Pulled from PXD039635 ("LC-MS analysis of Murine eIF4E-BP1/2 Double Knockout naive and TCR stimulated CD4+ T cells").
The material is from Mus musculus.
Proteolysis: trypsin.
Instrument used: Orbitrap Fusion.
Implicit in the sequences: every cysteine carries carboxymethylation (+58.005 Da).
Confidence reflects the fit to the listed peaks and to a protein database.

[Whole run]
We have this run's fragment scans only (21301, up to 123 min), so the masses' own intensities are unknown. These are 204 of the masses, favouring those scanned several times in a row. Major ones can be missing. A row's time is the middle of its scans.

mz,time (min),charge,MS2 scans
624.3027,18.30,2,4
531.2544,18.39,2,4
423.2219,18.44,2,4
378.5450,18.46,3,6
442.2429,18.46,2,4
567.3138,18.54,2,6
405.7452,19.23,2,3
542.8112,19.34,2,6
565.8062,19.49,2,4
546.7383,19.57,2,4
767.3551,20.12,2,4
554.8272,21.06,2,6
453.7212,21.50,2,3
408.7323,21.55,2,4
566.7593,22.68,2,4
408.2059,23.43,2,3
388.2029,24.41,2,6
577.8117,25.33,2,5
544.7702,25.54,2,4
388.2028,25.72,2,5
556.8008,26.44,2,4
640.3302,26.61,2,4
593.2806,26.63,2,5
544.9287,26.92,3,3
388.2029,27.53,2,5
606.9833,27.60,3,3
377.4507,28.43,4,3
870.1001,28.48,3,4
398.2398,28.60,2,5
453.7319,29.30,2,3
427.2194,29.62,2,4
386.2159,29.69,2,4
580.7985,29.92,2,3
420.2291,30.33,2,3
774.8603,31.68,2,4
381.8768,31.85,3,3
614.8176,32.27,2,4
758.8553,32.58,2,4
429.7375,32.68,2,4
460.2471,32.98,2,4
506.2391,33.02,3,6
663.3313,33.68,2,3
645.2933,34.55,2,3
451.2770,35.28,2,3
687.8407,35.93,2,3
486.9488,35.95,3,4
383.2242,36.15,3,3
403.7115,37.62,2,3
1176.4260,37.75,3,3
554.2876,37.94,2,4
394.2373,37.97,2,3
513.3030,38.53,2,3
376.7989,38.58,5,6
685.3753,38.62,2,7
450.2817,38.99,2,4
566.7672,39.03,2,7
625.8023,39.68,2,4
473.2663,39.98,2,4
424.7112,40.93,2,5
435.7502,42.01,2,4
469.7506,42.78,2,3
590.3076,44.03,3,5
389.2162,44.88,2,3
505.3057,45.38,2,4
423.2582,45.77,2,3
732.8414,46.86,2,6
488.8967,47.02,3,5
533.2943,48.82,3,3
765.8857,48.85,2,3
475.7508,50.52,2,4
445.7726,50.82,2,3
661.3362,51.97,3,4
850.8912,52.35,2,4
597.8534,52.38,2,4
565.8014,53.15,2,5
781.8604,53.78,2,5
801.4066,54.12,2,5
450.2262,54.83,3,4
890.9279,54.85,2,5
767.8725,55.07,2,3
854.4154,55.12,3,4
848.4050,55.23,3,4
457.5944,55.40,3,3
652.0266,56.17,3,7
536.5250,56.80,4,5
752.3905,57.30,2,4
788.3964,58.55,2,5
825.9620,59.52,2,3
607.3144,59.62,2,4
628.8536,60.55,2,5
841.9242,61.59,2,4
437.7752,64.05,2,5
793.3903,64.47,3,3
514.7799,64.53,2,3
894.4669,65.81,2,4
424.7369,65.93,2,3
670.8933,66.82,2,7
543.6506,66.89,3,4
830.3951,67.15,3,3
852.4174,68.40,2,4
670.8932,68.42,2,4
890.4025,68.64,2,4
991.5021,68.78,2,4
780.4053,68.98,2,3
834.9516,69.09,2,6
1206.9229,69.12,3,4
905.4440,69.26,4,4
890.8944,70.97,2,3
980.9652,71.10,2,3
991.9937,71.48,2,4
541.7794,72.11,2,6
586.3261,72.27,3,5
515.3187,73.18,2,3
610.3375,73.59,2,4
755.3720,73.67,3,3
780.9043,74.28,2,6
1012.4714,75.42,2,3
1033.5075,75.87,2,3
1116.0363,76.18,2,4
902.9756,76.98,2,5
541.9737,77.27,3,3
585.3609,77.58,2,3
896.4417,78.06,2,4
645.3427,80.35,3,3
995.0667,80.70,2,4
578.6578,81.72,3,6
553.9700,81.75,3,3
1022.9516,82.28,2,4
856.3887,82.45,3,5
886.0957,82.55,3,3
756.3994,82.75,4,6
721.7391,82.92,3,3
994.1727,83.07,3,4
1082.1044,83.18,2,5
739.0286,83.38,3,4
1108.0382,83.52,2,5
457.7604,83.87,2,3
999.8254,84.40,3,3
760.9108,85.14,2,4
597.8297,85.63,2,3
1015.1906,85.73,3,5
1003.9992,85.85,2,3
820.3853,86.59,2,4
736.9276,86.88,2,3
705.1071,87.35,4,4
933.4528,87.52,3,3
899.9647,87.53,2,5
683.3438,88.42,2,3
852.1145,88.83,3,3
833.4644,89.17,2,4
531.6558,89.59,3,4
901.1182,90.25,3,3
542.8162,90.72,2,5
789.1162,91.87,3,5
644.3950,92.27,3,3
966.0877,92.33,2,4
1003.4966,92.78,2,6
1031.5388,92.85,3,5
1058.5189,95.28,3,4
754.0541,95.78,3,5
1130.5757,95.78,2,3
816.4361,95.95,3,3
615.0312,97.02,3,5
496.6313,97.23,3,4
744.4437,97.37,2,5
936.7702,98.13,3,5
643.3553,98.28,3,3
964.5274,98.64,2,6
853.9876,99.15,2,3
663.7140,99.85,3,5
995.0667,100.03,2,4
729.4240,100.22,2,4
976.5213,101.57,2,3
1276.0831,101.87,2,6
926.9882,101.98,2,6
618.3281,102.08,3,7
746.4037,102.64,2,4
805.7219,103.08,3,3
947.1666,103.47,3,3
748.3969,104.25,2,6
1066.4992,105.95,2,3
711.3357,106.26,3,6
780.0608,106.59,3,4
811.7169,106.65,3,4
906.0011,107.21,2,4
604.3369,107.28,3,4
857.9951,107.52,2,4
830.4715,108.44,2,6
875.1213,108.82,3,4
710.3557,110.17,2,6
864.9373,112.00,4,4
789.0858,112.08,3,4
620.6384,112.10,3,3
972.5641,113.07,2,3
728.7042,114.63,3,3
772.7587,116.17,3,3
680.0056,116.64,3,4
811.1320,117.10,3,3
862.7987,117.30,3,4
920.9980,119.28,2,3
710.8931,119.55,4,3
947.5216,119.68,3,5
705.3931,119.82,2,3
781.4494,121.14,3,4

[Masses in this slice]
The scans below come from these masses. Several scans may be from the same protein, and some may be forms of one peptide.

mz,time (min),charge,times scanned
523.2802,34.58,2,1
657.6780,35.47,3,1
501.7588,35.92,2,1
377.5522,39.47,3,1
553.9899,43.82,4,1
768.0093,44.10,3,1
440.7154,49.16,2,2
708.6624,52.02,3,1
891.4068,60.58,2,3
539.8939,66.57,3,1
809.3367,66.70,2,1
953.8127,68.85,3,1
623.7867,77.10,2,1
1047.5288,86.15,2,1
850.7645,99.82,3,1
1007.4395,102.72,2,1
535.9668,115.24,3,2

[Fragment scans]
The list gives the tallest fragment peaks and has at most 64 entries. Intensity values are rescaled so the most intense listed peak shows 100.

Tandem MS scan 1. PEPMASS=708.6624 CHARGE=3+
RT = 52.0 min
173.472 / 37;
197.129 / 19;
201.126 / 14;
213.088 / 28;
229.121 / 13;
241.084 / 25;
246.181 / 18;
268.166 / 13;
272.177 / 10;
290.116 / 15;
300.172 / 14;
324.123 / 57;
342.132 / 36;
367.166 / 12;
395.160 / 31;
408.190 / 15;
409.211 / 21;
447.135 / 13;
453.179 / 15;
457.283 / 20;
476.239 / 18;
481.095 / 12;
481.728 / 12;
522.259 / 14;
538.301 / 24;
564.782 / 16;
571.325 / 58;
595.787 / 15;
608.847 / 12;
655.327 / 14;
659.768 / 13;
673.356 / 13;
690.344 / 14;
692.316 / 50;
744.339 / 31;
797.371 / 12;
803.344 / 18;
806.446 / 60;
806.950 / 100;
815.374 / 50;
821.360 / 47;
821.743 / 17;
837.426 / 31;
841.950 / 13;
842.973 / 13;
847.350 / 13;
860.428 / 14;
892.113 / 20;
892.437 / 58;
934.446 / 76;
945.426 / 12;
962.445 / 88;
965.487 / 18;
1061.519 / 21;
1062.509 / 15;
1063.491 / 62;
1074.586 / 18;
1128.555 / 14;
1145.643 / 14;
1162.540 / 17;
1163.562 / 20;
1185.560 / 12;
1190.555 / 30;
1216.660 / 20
Call: EGRQSGEAFVELESEDDVK
P(correct): 99%
Fragment ions: [(246.181, "y2"), (408.190, "b8++"), (476.239, "y4"), (481.728, "b9++"), (522.259, "b10-H2O++"), (595.787, "b11++"), (655.327, "y11++"), (692.316, "y6"), (744.339, "b7"), (797.371, "b8-H2O"), (803.344, "y7-H2O"), (815.374, "b8"), (821.360, "y7"), (934.446, "y8"), (945.426, "b9-NH3"), (962.445, "b9"), (1061.519, "b10"), (1063.491, "y9"), (1190.555, "b11")]

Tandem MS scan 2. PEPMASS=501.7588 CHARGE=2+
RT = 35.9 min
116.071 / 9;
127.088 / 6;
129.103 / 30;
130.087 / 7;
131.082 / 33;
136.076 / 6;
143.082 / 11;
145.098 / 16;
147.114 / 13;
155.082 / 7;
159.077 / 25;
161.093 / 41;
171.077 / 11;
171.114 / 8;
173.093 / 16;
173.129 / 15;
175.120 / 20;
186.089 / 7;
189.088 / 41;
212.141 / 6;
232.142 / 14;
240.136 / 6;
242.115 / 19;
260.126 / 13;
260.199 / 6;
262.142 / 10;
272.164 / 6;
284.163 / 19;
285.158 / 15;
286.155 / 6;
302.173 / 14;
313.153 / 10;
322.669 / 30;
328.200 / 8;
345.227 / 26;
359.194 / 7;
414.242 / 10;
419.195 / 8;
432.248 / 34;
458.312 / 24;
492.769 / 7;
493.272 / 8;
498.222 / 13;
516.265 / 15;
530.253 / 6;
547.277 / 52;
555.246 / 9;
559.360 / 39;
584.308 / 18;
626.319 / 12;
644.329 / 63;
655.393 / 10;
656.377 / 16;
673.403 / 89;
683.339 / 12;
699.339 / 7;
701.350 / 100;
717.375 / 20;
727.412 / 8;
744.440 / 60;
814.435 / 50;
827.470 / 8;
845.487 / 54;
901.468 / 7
Call: (ac)-DKAVDGLDK
P(correct): 90%
Close rivals: DK(ac)AVDGLDK [10%]
Fragment ions, taking the likeliest candidate: [(129.103, "y1-H2O"), (130.087, "y1-NH3"), (147.114, "y1"), (262.142, "y2"), (359.194, "y7++"), (414.242, "y4-H2O"), (432.248, "y4"), (530.253, "y5-NH3"), (547.277, "y5"), (717.375, "y7"), (827.470, "y8-H2O"), (845.487, "y8")]

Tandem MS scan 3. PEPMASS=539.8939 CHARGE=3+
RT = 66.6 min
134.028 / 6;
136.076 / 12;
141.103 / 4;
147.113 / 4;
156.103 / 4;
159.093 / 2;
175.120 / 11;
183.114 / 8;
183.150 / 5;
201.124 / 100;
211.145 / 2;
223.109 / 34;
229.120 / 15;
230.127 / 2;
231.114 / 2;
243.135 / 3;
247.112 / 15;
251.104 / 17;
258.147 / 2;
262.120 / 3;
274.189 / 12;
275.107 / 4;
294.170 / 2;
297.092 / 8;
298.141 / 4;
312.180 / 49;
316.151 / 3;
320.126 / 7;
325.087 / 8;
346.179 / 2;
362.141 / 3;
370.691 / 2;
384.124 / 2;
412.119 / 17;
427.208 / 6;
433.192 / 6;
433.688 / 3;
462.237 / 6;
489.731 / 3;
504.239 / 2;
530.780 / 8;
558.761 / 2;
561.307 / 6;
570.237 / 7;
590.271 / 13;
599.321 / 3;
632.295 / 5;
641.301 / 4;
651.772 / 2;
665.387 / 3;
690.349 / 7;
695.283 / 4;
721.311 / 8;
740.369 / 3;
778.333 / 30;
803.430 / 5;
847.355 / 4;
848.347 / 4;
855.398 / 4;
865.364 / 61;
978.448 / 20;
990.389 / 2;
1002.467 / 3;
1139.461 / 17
Call: DLSYCLSGMYDHR
P(correct): 99%
Fragment ions: [(136.076, "imm. Y"), (175.120, "y1"), (201.124, "a2"), (223.109, "internal SY-CO"), (229.120, "b2"), (247.112, "internal CL-CO"), (251.104, "internal SY"), (258.147, "internal LSG"), (275.107, "internal CL"), (294.170, "y2-H2O"), (297.092, "internal YC-CO"), (298.141, "b3-H2O"), (312.180, "y2"), (316.151, "b3"), (325.087, "internal YC"), (362.141, "internal CLS"), (412.119, "internal SYC"), (427.208, "y3"), (433.192, "y7++"), (489.731, "y8++"), (570.237, "y9++"), (590.271, "y4"), (651.772, "y10++"), (695.283, "y11++"), (721.311, "y5"), (778.333, "y6"), (847.355, "y7-H2O"), (848.347, "y7-NH3"), (865.364, "y7"), (978.448, "y8"), (1139.461, "y9")]
Another precursor seems to contribute: SGPLFNFDVHDDVR [z=3] - y2 274.189, y5 641.301, y6 740.369, y7 855.398, y8 1002.467

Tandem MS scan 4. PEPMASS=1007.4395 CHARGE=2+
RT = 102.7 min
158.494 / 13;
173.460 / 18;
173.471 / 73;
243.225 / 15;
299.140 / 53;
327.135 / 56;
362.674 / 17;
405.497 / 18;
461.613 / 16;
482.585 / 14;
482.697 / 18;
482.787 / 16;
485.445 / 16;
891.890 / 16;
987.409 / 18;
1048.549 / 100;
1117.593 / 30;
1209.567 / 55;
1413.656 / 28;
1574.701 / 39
Call: YYLCGFCPAELFTNTR
P(correct): 90%
Fragment ions: [(299.140, "a2"), (327.135, "b2"), (1048.549, "y9"), (1209.567, "y10"), (1413.656, "y12")]

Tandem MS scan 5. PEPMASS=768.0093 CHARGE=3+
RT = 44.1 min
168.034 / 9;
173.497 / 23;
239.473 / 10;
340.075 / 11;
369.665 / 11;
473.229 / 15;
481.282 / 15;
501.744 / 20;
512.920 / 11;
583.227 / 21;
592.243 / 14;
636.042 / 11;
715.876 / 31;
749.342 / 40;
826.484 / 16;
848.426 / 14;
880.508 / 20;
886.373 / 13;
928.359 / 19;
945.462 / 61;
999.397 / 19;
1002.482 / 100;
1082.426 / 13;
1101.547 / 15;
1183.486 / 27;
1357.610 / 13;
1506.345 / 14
Call: DAEHNTVCATTVGPVGEASEEK
P(correct): 90%
Fragment ions: [(473.229, "y9++"), (501.744, "y10++"), (592.243, "b11-H2O++"), (749.342, "y7"), (928.359, "b8"), (945.462, "y9"), (999.397, "b9"), (1002.482, "y10"), (1082.426, "b10-H2O"), (1101.547, "y11"), (1183.486, "b11-H2O")]

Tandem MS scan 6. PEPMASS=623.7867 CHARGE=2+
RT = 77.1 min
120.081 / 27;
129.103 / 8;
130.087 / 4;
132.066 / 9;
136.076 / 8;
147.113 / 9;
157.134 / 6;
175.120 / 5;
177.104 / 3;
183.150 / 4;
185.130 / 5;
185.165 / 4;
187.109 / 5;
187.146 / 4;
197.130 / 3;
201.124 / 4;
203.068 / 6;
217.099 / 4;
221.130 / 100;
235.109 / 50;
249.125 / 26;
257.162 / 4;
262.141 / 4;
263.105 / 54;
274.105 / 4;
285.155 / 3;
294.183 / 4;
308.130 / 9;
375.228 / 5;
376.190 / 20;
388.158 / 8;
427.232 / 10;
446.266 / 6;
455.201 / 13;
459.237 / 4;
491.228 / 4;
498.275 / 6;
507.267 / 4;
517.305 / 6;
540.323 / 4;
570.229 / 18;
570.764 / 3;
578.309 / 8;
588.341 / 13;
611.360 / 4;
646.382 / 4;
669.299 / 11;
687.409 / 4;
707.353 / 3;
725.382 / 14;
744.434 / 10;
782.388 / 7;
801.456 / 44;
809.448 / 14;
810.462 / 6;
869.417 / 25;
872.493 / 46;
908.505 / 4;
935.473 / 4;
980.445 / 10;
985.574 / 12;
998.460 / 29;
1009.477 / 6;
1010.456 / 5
Call: TFESLVDFCK
P(correct): 99%
Fragment ions: [(120.081, "imm. F"), (129.103, "y1-H2O"), (130.087, "y1-NH3"), (147.113, "y1"), (221.130, "a2"), (249.125, "b2"), (308.130, "y2"), (455.201, "y3"), (570.229, "y4"), (669.299, "y5"), (782.388, "y6"), (869.417, "y7"), (980.445, "y8-H2O"), (998.460, "y8")]

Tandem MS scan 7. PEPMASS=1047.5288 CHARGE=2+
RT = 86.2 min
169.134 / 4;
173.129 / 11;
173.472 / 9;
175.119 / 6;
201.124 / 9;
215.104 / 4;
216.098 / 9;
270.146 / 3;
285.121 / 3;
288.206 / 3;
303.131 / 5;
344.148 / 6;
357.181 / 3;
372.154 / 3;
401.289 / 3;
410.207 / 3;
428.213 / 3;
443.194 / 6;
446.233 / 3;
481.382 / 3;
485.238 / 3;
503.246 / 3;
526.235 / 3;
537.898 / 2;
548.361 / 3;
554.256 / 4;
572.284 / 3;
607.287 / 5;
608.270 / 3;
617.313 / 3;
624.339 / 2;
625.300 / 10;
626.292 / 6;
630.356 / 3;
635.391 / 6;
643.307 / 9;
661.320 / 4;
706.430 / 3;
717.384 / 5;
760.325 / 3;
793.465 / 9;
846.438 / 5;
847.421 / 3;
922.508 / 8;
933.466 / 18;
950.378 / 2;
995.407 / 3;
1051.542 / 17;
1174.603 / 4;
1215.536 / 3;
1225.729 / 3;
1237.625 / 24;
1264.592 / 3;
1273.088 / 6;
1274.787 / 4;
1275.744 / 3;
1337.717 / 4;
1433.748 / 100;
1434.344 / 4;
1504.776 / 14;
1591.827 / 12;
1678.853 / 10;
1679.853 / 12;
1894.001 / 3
Call: TVSQSSAPVWEESASFLIR
P(correct): 99%
Fragment ions: [(173.129, "a2"), (175.119, "y1"), (201.124, "b2"), (216.098, "internal SQ"), (270.146, "b3-H2O"), (285.121, "internal SQS-H2O"), (288.206, "y2"), (303.131, "internal SQS"), (401.289, "y3"), (485.238, "b5-H2O"), (503.246, "b5"), (548.361, "y4"), (635.391, "y5"), (643.307, "b7-H2O"), (661.320, "b7"), (706.430, "y6"), (717.384, "y12++"), (793.465, "y7"), (922.508, "y8"), (1051.542, "y9"), (1237.625, "y10"), (1433.748, "y12"), (1504.776, "y13"), (1591.827, "y14"), (1678.853, "y15"), (1679.853, "y15 isotope")]

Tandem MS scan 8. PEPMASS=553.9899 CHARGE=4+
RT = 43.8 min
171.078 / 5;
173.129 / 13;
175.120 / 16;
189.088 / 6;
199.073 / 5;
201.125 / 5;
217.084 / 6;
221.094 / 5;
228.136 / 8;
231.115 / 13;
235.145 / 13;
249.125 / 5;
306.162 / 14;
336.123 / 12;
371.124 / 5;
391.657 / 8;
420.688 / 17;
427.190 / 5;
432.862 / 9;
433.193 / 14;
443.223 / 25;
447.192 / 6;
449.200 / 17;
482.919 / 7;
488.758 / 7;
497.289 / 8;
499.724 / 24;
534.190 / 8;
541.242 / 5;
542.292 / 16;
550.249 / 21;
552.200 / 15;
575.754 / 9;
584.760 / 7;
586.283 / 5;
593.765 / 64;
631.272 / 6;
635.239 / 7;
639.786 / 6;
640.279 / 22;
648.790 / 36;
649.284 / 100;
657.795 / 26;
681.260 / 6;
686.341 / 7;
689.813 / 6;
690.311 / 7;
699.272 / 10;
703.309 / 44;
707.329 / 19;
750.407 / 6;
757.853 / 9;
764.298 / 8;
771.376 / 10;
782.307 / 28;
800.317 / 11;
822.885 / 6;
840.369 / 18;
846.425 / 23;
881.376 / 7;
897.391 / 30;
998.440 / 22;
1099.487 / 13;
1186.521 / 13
Call: YGDSEFTVQSTTGHCVHMR
P(correct): 99%
Fragment ions: [(171.078, "internal ST-H2O"), (173.129, "internal TV-CO"), (175.120, "y1"), (189.088, "internal ST"), (199.073, "internal SE-H2O"), (201.125, "internal TV"), (217.084, "internal SE"), (221.094, "b2"), (228.136, "internal VQ"), (231.115, "internal FT-H2O"), (249.125, "internal FT"), (306.162, "y2"), (336.123, "b3"), (420.688, "y6++"), (443.223, "y3"), (449.200, "y7++"), (499.724, "y8++"), (534.190, "b5-H2O"), (541.242, "y9-H2O++"), (542.292, "y4"), (550.249, "y9++"), (552.200, "b5"), (584.760, "y10-H2O++"), (593.765, "y10++"), (648.790, "y11-H2O++"), (649.284, "y11-NH3++"), (657.795, "y11++"), (681.260, "b6-H2O"), (699.272, "b6"), (703.309, "y5"), (707.329, "y12++"), (757.853, "y13++"), (782.307, "b7-H2O"), (800.317, "b7"), (840.369, "y6"), (881.376, "b8-H2O"), (897.391, "y7"), (998.440, "y8"), (1099.487, "y9"), (1186.521, "y10")]

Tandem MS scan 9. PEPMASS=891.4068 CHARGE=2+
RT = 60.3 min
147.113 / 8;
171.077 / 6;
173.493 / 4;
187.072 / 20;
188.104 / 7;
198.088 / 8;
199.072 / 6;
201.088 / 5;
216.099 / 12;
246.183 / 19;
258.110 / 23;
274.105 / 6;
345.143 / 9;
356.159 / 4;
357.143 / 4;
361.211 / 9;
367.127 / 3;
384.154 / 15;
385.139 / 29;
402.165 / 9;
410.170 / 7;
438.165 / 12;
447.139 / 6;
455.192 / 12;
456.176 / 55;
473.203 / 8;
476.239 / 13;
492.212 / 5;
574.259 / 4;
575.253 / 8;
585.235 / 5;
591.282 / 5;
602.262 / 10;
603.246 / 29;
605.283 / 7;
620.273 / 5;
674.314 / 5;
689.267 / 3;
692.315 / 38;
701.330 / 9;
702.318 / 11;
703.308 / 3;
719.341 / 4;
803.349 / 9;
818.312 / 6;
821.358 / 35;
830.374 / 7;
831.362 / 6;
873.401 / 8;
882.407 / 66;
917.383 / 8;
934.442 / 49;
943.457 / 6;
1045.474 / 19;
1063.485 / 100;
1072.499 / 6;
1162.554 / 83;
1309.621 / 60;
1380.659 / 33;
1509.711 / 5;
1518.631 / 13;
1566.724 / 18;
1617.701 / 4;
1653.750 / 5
Against scan 1, the neutral mass is about 342.17 Da lighter. Recurring here: that scan's y2, y4, y6, y7, y8 and y9. Shifted by that mass: that scan's b7 to 402.165 (b4 here), b8 to 473.203 (b5 here), b9 to 620.273 (b6 here), b10 to 719.341 (b7 here).
Call: QSGEAFVELESEDDVK
P(correct): 99%
Fragment ions: [(147.113, "y1"), (187.072, "internal GE"), (188.104, "a2"), (198.088, "b2-H2O"), (199.072, "b2-NH3"), (201.088, "internal EA"), (216.099, "b2"), (246.183, "y2"), (258.110, "internal GEA"), (274.105, "internal SGE"), (345.143, "internal SGEA"), (361.211, "y3"), (384.154, "b4-H2O"), (385.139, "b4-NH3"), (402.165, "b4"), (447.139, "internal SEDD"), (455.192, "b5-H2O"), (456.176, "b5-NH3"), (473.203, "b5"), (476.239, "y4"), (602.262, "b6-H2O"), (603.246, "b6-NH3"), (605.283, "y5"), (620.273, "b6"), (692.315, "y6"), (701.330, "b7-H2O"), (702.318, "b7-NH3"), (719.341, "b7"), (803.349, "y7-H2O"), (821.358, "y7"), (830.374, "b8-H2O"), (831.362, "b8-NH3"), (882.407, "prec-H2O++"), (934.442, "y8"), (943.457, "b9-H2O"), (1045.474, "y9-H2O"), (1063.485, "y9"), (1072.499, "b10-H2O"), (1162.554, "y10"), (1309.621, "y11"), (1380.659, "y12"), (1509.711, "y13"), (1518.631, "b14-H2O"), (1566.724, "y14"), (1617.701, "b15-H2O"), (1653.750, "y15")]

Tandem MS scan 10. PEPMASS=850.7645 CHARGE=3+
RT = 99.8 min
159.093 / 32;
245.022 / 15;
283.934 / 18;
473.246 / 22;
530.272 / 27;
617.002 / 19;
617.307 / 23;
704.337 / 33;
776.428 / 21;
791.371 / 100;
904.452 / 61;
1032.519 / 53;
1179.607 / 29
Call: LLTASELTLDQWFQLSSSGPNSR
P(correct): 90%
Fragment ions: [(159.093, "imm. W"), (473.246, "y4"), (530.272, "y5"), (617.307, "y6"), (704.337, "y7"), (791.371, "y8"), (904.452, "y9"), (1032.519, "y10"), (1179.607, "y11")]

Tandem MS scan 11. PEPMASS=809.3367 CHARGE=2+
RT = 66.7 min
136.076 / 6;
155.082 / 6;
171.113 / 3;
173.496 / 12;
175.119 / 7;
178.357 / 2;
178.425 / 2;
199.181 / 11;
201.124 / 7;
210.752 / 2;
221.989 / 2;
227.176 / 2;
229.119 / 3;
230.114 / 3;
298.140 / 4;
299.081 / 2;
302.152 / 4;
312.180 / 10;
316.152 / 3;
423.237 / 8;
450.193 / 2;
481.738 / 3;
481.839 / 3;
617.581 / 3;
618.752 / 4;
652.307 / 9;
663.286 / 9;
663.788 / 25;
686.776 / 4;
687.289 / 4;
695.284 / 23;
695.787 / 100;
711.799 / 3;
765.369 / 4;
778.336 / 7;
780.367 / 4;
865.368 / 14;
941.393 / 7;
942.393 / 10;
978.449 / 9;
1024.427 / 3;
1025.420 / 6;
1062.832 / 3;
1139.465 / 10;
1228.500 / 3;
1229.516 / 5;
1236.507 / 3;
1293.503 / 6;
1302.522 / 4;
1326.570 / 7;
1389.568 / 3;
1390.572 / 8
The same neutral mass as scan 3, in a different charge state and at about the same time. Recurring here: scan 3's b3, y1, y2, y6, y7, y8, y9 and y11++.
Call: DLSYCLSGMYDHR
P(correct): 99%
Fragment ions: [(136.076, "imm. Y"), (175.119, "y1"), (201.124, "a2"), (229.119, "b2"), (298.140, "b3-H2O"), (312.180, "y2"), (316.152, "b3"), (686.776, "y11-NH3++"), (695.284, "y11++"), (778.336, "y6"), (865.368, "y7"), (978.449, "y8"), (1139.465, "y9"), (1302.522, "y10"), (1389.568, "y11")]

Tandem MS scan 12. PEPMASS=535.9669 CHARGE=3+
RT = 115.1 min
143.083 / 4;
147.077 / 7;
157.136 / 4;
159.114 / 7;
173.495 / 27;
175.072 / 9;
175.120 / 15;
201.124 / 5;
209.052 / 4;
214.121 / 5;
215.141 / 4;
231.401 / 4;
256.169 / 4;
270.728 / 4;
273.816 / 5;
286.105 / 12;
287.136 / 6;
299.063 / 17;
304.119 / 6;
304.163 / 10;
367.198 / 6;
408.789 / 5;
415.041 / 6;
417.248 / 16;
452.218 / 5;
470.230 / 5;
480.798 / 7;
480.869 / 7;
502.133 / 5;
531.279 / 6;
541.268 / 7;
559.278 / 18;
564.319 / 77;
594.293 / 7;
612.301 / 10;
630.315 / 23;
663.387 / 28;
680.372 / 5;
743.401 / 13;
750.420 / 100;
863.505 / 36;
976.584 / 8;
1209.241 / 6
Call: SSELAAALLSVFLER
P(correct): 99%
Fragment ions: [(143.083, "internal AA"), (147.077, "a2"), (175.072, "b2"), (175.120, "y1"), (201.124, "internal LS"), (214.121, "internal AAA"), (256.169, "internal LAA"), (286.105, "b3-H2O"), (287.136, "y2-NH3"), (304.119, "b3"), (304.163, "y2"), (367.198, "y6-NH3++"), (417.248, "y3"), (470.230, "b5-H2O"), (531.279, "a6"), (541.268, "b6-H2O"), (559.278, "b6"), (564.319, "y4"), (612.301, "b7-H2O"), (630.315, "b7"), (663.387, "y5"), (743.401, "b8"), (750.420, "y6"), (863.505, "y7"), (976.584, "y8")]

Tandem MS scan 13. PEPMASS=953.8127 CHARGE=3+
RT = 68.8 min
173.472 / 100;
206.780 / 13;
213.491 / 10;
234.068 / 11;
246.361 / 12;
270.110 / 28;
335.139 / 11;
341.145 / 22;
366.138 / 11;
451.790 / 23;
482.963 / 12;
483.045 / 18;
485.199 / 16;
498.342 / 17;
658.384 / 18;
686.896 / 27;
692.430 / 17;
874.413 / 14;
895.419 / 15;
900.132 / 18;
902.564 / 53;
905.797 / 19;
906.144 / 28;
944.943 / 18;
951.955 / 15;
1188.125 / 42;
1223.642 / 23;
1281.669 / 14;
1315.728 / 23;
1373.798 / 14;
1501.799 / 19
Call: GSPGDAPSNIYAEVEGPSGTAPIGHPILR
P(correct): 90%
Fragment ions: [(270.110, "internal PGD"), (341.145, "internal PGDA"), (451.790, "y8++"), (485.199, "b6"), (498.342, "y4"), (658.384, "y13++"), (686.896, "y14++"), (692.430, "y6"), (902.564, "y8"), (905.797, "y27+++"), (1188.125, "y23++"), (1223.642, "y24++"), (1315.728, "y13"), (1501.799, "y15")]

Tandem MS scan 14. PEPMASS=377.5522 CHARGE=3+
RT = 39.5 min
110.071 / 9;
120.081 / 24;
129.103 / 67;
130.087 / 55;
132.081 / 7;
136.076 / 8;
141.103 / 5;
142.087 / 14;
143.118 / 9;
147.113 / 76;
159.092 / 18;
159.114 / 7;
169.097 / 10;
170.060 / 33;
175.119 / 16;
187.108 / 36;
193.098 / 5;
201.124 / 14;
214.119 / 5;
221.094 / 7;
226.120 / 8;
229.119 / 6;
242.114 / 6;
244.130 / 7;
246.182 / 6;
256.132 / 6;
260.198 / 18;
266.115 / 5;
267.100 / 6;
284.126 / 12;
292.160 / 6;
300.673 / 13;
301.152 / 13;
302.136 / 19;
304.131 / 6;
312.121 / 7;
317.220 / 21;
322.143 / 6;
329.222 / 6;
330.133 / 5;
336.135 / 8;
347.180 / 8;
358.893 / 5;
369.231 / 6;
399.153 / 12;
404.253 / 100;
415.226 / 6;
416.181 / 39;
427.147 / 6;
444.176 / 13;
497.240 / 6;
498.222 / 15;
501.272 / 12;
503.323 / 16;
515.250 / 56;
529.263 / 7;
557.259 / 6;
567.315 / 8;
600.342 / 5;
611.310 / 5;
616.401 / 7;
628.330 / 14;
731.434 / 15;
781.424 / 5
Call: ELEKQVGSLK
P(correct): 75%
Close rivals: something else [25%]
Fragment ions: [(129.103, "y1-H2O"), (130.087, "y1-NH3"), (147.113, "y1"), (226.120, "internal VGS-H2O"), (244.130, "internal VGS"), (260.198, "y2"), (329.222, "y3-H2O"), (404.253, "y4"), (503.323, "y5"), (600.342, "a5"), (611.310, "b5-NH3"), (628.330, "b5")]

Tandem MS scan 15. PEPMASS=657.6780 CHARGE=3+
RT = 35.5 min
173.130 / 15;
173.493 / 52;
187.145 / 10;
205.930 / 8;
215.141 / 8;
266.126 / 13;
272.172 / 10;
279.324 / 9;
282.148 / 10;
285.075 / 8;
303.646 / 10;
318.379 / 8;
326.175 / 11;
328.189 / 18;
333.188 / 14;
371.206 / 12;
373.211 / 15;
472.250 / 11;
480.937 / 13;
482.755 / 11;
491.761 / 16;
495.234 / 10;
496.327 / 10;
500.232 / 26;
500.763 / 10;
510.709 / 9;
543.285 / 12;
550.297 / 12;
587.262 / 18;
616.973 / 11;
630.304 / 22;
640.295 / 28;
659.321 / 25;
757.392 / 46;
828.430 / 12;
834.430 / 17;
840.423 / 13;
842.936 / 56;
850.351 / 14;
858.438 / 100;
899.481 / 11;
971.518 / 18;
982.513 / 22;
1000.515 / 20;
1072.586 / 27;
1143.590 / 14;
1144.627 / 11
Call: GTKPPSPYATITVGETSHK
P(correct): 90%
Fragment ions: [(187.145, "internal TI-CO"), (215.141, "internal TI"), (282.148, "internal PPS"), (333.188, "b7++"), (371.206, "y3"), (472.250, "y4"), (491.761, "b10-H2O++"), (500.763, "b10++"), (550.297, "b6-H2O"), (640.295, "y6-H2O"), (757.392, "y7"), (828.430, "b8"), (834.430, "y16-NH3++"), (840.423, "y8-H2O"), (842.936, "y16++"), (858.438, "y8"), (899.481, "b9"), (971.518, "y9"), (982.513, "b10-H2O"), (1000.515, "b10"), (1072.586, "y10"), (1143.590, "y11")]

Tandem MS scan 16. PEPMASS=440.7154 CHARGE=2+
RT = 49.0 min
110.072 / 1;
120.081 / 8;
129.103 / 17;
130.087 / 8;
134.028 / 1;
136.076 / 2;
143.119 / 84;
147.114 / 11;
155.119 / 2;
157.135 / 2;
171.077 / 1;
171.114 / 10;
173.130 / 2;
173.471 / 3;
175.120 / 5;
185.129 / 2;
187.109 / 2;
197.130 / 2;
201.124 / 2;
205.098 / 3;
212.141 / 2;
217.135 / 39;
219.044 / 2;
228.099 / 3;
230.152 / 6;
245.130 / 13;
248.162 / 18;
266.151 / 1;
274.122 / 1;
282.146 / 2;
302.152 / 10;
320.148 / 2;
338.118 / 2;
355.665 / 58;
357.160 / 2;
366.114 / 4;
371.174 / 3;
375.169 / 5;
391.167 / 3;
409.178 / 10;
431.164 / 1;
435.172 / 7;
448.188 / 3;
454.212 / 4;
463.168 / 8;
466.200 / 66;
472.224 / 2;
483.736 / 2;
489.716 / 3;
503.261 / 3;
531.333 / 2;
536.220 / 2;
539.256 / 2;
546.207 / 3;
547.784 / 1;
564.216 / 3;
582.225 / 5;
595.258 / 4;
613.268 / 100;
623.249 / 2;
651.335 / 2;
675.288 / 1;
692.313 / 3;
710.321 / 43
Call: GLPFGCTK
P(correct): 99%
Fragment ions: [(120.081, "imm. F"), (129.103, "y1-H2O"), (130.087, "y1-NH3"), (143.119, "a2"), (147.114, "y1"), (171.114, "b2"), (205.098, "internal FG"), (217.135, "internal PF-CO"), (219.044, "internal GC"), (230.152, "y2-H2O"), (245.130, "internal PF"), (248.162, "y2"), (302.152, "internal PFG"), (355.665, "y6++"), (366.114, "internal FGC"), (391.167, "y3-H2O"), (409.178, "y3"), (448.188, "y4-H2O"), (463.168, "internal PFGC"), (466.200, "y4"), (564.216, "internal PFGCT"), (595.258, "y5-H2O"), (613.268, "y5"), (692.313, "y6-H2O"), (710.321, "y6")]

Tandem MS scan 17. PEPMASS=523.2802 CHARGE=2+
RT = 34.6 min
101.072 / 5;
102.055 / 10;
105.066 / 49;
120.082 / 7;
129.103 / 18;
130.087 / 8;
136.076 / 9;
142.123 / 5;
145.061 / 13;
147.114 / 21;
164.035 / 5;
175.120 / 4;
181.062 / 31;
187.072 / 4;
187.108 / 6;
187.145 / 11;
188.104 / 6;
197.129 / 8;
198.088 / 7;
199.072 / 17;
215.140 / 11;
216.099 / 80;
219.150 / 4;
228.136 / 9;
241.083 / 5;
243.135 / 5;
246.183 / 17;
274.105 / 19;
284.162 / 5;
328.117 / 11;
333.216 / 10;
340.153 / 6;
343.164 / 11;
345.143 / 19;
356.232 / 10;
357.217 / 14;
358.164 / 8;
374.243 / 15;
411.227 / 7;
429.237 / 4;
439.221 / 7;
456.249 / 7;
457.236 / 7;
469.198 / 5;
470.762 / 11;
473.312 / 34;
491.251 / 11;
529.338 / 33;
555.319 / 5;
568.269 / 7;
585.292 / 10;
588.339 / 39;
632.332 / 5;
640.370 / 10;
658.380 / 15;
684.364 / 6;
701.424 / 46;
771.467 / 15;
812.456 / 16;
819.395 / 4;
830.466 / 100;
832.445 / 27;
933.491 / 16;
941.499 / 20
Call: SQELDVQVK
P(correct): 99%
Fragment ions: [(101.072, "imm. Q"), (102.055, "imm. E"), (129.103, "y1-H2O"), (130.087, "y1-NH3"), (147.114, "y1"), (188.104, "a2"), (198.088, "b2-H2O"), (199.072, "b2-NH3"), (215.140, "internal EL-CO"), (216.099, "b2"), (228.136, "internal VQ"), (243.135, "internal EL"), (246.183, "y2"), (328.117, "b3-NH3"), (340.153, "internal ELD-H2O"), (343.164, "internal DVQ"), (345.143, "b3"), (356.232, "y3-H2O"), (357.217, "y3-NH3"), (358.164, "internal ELD"), (374.243, "y3"), (456.249, "internal LDVQ"), (457.236, "internal ELDV"), (470.762, "y8-H2O++"), (473.312, "y4"), (588.339, "y5"), (701.424, "y6"), (812.456, "y7-H2O"), (830.466, "y7"), (941.499, "y8-NH3")]
Another precursor seems to contribute: SGEIEPVSVK [z=2] - b2 145.061, b3 274.105, y3 333.216, y5 529.338, y6 658.380, y7 771.467

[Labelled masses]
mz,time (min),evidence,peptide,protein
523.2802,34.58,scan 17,SQELDVQVK,Esyt1
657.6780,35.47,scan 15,GTKPPSPYATITVGETSHK,Esyt1
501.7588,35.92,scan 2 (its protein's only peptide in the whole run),(ac)-DKAVDGLDK (site uncertain),Phactr2 (rests on one peptide)
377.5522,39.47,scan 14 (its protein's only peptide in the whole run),ELEKQVGSLK (uncertain),"Slmap, if the peptide is right (rests on one peptide)"
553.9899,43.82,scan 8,YGDSEFTVQSTTGHCVHMR,Hnrnpf
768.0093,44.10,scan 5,DAEHNTVCATTVGPVGEASEEK,Son
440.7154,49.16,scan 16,GLPFGCTK,Hnrnpf
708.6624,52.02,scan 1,EGRQSGEAFVELESEDDVK,Hnrnpf
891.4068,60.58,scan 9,QSGEAFVELESEDDVK,Hnrnpf
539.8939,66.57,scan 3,DLSYCLSGMYDHR,Hnrnpf
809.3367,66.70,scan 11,DLSYCLSGMYDHR,Hnrnpf
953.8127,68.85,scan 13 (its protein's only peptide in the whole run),GSPGDAPSNIYAEVEGPSGTAPIGHPILR,Sh2d2a (rests on one peptide)
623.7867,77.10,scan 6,TFESLVDFCK,Hadh
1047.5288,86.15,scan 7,TVSQSSAPVWEESASFLIR,Esyt1
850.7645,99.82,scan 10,LLTASELTLDQWFQLSSSGPNSR,Esyt1
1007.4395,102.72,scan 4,YYLCGFCPAELFTNTR,Luc7l3
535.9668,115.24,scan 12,SSELAAALLSVFLER,Esyt1

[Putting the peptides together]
- Scans 1, 3, 8, 9, 11 and 16: 5 peptides of Heterogeneous nuclear ribonucleoprotein F (Hnrnpf, Q9Z2X1). These scans cover residues 50-68, 117-124 and 263-294 of its 415 residues.
- Scans 7, 10, 12, 15 and 17: 5 peptides of Extended synaptotagmin-1 (Esyt1, Q3U7R1). These scans cover residues 528-536, 554-576, 779-793, 802-820 and 823-841 of its 1092 residues.